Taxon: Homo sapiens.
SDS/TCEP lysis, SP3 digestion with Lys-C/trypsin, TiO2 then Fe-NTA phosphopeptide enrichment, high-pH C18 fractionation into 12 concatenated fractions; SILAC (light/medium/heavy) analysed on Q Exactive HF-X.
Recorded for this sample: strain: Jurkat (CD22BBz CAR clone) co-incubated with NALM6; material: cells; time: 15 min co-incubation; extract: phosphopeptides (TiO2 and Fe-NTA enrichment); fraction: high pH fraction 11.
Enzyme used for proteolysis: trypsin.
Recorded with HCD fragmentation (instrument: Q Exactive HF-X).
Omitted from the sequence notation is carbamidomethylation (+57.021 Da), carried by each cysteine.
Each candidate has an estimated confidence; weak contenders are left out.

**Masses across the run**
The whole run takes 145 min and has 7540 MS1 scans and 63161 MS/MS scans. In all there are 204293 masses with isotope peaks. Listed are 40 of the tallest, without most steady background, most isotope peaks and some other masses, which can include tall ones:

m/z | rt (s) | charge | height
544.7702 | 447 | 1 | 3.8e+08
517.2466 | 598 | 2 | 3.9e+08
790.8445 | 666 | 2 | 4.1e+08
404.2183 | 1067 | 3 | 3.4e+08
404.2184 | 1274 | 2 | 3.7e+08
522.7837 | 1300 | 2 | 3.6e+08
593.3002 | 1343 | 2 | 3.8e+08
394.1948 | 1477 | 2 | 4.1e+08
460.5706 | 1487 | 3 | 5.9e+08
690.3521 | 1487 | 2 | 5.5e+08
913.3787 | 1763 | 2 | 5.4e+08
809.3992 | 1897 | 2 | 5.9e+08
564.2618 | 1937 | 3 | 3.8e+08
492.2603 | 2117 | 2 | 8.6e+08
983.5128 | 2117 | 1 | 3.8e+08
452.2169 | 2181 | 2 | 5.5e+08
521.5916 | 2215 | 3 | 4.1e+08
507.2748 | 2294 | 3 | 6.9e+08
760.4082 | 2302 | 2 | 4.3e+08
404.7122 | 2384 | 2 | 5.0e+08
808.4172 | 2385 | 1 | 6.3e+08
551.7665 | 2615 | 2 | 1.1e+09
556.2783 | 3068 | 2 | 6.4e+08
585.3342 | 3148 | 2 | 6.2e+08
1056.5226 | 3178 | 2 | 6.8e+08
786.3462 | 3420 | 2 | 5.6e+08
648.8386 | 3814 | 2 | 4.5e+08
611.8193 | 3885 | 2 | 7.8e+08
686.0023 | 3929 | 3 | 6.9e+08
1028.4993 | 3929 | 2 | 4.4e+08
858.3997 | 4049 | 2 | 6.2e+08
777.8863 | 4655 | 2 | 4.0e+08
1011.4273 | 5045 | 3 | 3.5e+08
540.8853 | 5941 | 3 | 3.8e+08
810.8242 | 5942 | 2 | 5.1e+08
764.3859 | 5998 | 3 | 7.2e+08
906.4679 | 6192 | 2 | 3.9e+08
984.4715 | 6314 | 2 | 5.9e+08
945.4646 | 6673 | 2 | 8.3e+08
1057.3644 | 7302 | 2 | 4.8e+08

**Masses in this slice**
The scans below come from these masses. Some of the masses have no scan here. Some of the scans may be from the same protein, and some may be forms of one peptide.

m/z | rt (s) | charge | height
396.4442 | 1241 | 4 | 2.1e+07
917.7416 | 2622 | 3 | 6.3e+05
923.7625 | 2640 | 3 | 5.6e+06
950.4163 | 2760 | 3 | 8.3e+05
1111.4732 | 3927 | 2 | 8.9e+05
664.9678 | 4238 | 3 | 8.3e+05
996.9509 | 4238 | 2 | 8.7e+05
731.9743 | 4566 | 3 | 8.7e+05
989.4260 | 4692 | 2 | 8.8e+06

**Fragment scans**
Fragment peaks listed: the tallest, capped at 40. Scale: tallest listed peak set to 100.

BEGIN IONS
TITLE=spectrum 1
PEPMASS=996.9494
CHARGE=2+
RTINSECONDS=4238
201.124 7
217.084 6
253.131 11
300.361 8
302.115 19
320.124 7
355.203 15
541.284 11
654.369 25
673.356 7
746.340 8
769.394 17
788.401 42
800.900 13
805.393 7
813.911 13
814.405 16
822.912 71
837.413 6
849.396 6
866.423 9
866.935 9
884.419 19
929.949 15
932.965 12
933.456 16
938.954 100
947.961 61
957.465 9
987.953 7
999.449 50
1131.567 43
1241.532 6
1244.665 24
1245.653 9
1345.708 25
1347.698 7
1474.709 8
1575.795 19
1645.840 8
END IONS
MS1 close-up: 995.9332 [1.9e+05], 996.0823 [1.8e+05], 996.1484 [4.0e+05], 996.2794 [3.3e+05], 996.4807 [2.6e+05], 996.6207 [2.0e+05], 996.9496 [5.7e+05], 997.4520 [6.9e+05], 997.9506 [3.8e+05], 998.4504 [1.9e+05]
ID: YSS(+79.97)TETLK(+4.03)DDDLWSSR(+6.02)
Confidence: 0.98
Could also be: none
Fragment assignments: 822.91 -> y14-H3PO4(2+), 947.96 -> precursor-H3PO4(2+), 999.45 -> y8, 1131.57 -> y9, 788.40 -> y13(2+), 654.37 -> y5, 1345.71 -> y11, 1244.67 -> y10, 1575.80 -> y13, 884.42 -> y7, 769.39 -> y6, 355.20 -> y3, 541.28 -> y4, 866.42 -> y7-H2O, 673.36 -> y11(2+), 320.12 -> b3-H3PO4, 987.95 -> precursor-H2O(2+)

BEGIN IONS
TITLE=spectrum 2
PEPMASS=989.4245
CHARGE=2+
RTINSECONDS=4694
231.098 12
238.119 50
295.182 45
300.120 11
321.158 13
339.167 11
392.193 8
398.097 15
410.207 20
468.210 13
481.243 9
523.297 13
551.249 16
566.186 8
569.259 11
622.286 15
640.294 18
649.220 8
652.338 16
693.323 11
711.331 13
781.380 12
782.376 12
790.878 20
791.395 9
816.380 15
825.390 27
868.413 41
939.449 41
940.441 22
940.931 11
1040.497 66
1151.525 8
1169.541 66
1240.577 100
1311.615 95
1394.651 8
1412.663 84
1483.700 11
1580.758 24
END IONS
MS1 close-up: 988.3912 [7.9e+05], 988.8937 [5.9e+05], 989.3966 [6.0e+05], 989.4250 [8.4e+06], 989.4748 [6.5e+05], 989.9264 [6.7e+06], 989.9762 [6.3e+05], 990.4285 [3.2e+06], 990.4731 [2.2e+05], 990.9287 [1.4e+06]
ID: TES(+79.97)PATAAETASEELDNR(+6.02)
Confidence: 0.99
Could also be: none
Fragment assignments: 1240.58 -> y11, 1311.62 -> y12, 1412.66 -> y13, 1040.50 -> y9, 1169.54 -> y10, 295.18 -> y2, 939.45 -> y8, 868.41 -> y7, 825.39 -> y16-H3PO4(2+), 1580.76 -> y15, 940.44 -> precursor-H3PO4(2+), 410.21 -> y3, 790.88 -> y15(2+), 640.29 -> b7-H3PO4, 652.34 -> y5, 398.10 -> b3, 711.33 -> b8-H3PO4, 523.30 -> y4, 468.21 -> b5-H3PO4, 781.38 -> y6, 231.10 -> b2, 1483.70 -> y14, 300.12 -> b3-H3PO4, 569.26 -> b6-H3PO4, 1151.53 -> y10-H2O, 649.22 -> b6-H2O, 566.19 -> b5, 1394.65 -> y13-H2O

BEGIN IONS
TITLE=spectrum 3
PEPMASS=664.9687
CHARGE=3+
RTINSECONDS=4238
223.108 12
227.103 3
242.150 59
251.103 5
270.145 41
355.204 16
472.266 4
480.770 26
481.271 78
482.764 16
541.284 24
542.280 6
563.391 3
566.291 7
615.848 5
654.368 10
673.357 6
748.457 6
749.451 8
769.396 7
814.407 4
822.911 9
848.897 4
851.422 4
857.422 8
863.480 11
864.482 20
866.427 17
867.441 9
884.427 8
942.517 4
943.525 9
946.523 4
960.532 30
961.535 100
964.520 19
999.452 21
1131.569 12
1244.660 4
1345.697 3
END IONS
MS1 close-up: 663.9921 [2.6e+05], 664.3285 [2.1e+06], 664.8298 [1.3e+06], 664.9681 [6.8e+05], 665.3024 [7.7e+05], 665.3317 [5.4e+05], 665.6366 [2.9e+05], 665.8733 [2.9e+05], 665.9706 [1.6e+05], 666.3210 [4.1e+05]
Same neutral mass as scan 1, in a different charge state and at about the same time. Shared peaks include that scan's y5, y6, y7, y8, y9, y10, y11 and y11(2+).
ID: YSS(+79.97)TETLK(+4.03)DDDLWSSR(+6.02)
Confidence: 0.70
Could also be: YSST(+79.97)ETLK(+4.03)DDDLWSSR(+6.02) [0.30]
Too few site-determining ions to place the modification firmly.
Fragment assignments under the best match: 541.28 -> y4, 999.45 -> y8, 355.20 -> y3, 223.11 -> a2, 1131.57 -> y9, 654.37 -> y5, 822.91 -> y14-H3PO4(2+), 884.43 -> y7, 566.29 -> y9(2+), 769.40 -> y6, 673.36 -> y11(2+), 251.10 -> b2, 1244.66 -> y10, 1345.70 -> y11

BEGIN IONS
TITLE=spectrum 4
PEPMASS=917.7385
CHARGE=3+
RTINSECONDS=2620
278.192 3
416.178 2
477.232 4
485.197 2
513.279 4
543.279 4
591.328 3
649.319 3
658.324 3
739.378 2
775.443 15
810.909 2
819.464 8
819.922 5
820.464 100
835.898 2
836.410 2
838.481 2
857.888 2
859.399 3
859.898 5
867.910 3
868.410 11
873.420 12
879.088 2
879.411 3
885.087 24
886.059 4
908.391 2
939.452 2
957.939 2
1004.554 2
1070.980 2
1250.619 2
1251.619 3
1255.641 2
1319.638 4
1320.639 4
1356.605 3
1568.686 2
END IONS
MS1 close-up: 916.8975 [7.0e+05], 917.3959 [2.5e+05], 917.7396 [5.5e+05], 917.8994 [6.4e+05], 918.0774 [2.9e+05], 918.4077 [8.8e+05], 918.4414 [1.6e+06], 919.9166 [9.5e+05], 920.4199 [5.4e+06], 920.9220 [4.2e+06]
ID: RREEGPPPPS(+79.97)PDGASSDAEPEPPSGR
Confidence: 0.60
Could also be: none
Fragment assignments: 885.09 -> precursor-H3PO4(3+), 868.41 -> y8, 513.28 -> y5, 543.28 -> b10-H3PO4(2+), 649.32 -> b12-H3PO4(2+), 1356.61 -> y14, 739.38 -> y7, 939.45 -> y9, 857.89 -> b17-H3PO4(2+), 1070.98 -> b21-H3PO4(2+), 957.94 -> b19-H3PO4(2+), 1568.69 -> y16

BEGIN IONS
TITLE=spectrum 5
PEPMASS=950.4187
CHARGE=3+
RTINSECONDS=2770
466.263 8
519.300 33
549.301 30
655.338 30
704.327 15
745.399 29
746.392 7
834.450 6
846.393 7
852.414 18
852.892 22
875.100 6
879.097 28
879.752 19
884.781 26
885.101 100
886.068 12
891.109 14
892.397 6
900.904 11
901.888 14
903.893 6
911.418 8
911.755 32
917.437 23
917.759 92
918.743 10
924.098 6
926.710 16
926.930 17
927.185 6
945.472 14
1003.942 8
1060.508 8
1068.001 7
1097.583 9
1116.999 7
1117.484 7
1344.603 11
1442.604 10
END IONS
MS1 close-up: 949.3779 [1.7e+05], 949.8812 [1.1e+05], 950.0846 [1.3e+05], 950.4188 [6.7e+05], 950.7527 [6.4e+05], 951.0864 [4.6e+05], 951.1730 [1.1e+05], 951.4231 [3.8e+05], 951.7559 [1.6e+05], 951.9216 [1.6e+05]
ID: R(+6.02)R(+6.02)EEGPPPPS(+79.97)PDGASS(+79.97)DAEPEPPSGR(+6.02)
Confidence: 0.60
Could also be: R(+6.02)R(+6.02)EEGPPPPS(+79.97)PDGAS(+79.97)SDAEPEPPSGR(+6.02) [0.30]
Too few site-determining ions to place the modification firmly.
Fragment assignments under the best match: 917.76 -> precursor-H3PO4(3+), 519.30 -> y5, 655.34 -> b12-H3PO4(2+), 549.30 -> b10-H3PO4(2+), 745.40 -> y7, 704.33 -> b12(2+), 945.47 -> y9, 1344.60 -> y14-H3PO4, 1442.60 -> y14, 1097.58 -> b10-H3PO4, 466.26 -> b8(2+), 1003.94 -> b19-H3PO4(2+), 1060.51 -> y10, 1117.00 -> b21-H3PO4(2+), 846.39 -> b16-H3PO4(2+), 903.89 -> b17-H3PO4(2+), 834.45 -> b7

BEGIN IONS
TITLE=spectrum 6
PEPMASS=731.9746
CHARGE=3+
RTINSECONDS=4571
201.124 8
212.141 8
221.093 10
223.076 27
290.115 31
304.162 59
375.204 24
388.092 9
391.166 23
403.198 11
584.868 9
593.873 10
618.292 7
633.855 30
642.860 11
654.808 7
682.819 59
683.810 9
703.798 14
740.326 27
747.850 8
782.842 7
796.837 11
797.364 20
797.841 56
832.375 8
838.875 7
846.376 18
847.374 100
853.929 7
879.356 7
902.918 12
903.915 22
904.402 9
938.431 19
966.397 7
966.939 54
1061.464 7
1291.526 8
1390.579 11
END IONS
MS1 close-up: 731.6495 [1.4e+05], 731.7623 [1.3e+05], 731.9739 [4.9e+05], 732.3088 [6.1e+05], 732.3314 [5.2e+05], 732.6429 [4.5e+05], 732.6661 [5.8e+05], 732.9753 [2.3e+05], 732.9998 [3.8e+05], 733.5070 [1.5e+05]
ID: YGS(+79.97)IVDDERLSAEEMDER
Confidence: 0.99
Could also be: none
Fragment assignments: 847.37 -> y14(2+), 304.16 -> y2, 682.82 -> y11(2+), 797.84 -> y13(2+), 966.94 -> y17-H3PO4(2+), 290.12 -> b3-H3PO4, 740.33 -> y12(2+), 903.92 -> y15(2+), 938.43 -> y16-H3PO4(2+), 403.20 -> b4-H3PO4, 221.09 -> b2, 388.09 -> b3, 201.12 -> internal LS, 1061.46 -> y9-H2O, 618.29 -> y10(2+), 966.40 -> y8, 879.36 -> y7

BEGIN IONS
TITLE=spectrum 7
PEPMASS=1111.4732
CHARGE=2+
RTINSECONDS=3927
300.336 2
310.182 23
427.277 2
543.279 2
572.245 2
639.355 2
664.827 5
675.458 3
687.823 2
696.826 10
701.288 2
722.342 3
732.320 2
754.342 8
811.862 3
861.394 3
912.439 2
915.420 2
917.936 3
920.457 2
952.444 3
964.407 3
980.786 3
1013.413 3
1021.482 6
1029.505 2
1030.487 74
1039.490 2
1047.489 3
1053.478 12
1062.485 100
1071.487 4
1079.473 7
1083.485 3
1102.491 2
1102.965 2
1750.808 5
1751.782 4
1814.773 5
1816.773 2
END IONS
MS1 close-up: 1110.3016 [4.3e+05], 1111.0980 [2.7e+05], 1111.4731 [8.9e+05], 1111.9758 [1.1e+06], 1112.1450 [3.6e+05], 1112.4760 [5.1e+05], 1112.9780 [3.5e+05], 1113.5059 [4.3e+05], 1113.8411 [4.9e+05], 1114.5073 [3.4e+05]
Compared with scan 6, this peptide measures about 28.03 Da heavier. Shifted by that mass, divided by the ion's charge: that scan's y11(2+) to 696.83, y12(2+) to 754.34, y13(2+) to 811.86, y14(2+) to 861.39, y15(2+) to 917.94.
ID: YGS(+79.97)IVDDER(+6.02)LSAEEM(+15.99)DER(+6.02)
Confidence: 0.90
Could also be: none
Fragment assignments: 1062.49 -> precursor-H3PO4(2+), 310.18 -> y2, 696.83 -> y11(2+), 754.34 -> y12(2+), 1079.47 -> precursor-CH4SO(2+), 1814.77 -> b16-H3PO4, 664.83 -> y11-CH4SO(2+), 861.39 -> y14(2+), 917.94 -> y15(2+), 952.44 -> y16-H3PO4(2+), 722.34 -> y12-CH4SO(2+), 811.86 -> y13(2+), 1083.49 -> y9-H2O, 1102.97 -> precursor-NH3(2+), 701.29 -> y5, 687.82 -> y11-H2O(2+), 732.32 -> b7-H3PO4, 572.25 -> y4

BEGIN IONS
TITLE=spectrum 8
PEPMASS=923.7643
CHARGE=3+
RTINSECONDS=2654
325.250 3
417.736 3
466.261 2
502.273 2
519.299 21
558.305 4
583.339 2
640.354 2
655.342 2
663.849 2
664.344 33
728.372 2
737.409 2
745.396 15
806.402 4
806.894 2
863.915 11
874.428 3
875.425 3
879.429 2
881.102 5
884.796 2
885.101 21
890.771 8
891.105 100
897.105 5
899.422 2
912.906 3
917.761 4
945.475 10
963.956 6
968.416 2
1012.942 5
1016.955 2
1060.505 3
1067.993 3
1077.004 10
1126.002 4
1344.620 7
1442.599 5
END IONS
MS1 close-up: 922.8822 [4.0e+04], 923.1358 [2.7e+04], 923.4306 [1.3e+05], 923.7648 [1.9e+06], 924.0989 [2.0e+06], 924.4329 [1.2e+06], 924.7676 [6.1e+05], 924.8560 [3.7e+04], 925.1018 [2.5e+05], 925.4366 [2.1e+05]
ID: R(+6.02)R(+6.02)EEGPPPPSPDGASS(+79.97)DAEPEPPSGR(+6.02)
Confidence: 0.55
Could also be: R(+6.02)R(+6.02)EEGPPPPSPDGAS(+79.97)SDAEPEPPSGR(+6.02) [0.45]
Too few site-determining ions to place the modification firmly.
Fragment assignments under the best match: 891.11 -> precursor-H3PO4(3+), 664.34 -> b12(2+), 519.30 -> y5, 745.40 -> y7, 863.92 -> b17-H3PO4(2+), 1077.00 -> b21-H3PO4(2+), 945.48 -> y9, 1344.62 -> y14-H3PO4, 963.96 -> b19-H3PO4(2+), 1012.94 -> b19(2+), 1442.60 -> y14, 917.76 -> precursor-H2O(3+), 806.40 -> b16-H3PO4(2+), 558.31 -> b10(2+), 1126.00 -> b21(2+), 417.74 -> b7(2+), 875.43 -> y8 iso1, 912.91 -> b17(2+), 325.25 -> b2, 1060.51 -> y10, 874.43 -> y8, 466.26 -> b8(2+), 583.34 -> b4, 640.35 -> b5, 968.42 -> y19(2+), 655.34 -> b12-H2O(2+), 737.41 -> b6, 899.42 -> b18-H3PO4(2+), 728.37 -> b14(2+), 502.27 -> y5-NH3

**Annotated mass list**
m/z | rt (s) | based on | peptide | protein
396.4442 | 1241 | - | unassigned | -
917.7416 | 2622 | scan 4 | RREEGPPPPS(+79.97)PDGASSDAEPEPPSGR (uncertain) | SMC4, if the peptide is right
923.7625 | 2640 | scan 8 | R(+6.02)R(+6.02)EEGPPPPSPDGASS(+79.97)DAEPEPPSGR(+6.02) (site uncertain) | SMC4
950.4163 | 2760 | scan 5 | R(+6.02)R(+6.02)EEGPPPPS(+79.97)PDGASS(+79.97)DAEPEPPSGR(+6.02) (site uncertain) | SMC4
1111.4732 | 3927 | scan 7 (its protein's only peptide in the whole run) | YGS(+79.97)IVDDER(+6.02)LSAEEM(+15.99)DER(+6.02) | IQGAP2 (rests on one peptide)
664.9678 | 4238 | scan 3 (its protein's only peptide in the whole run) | YSS(+79.97)TETLK(+4.03)DDDLWSSR(+6.02) (site uncertain) | ARHGEF17 (rests on one peptide)
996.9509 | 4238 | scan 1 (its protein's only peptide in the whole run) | YSS(+79.97)TETLK(+4.03)DDDLWSSR(+6.02) | ARHGEF17 (rests on one peptide)
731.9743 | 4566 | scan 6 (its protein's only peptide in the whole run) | YGS(+79.97)IVDDERLSAEEMDER | IQGAP2 (rests on one peptide)
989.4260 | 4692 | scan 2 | TES(+79.97)PATAAETASEELDNR(+6.02) | SMC4

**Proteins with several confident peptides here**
- Scans 2, 5 and 8: 2 peptides of Structural maintenance of chromosomes protein 4 (SMC4, Q9NTJ3). These scans cover residues 13-56 of its 1288 residues. Scan 4 may belong here too.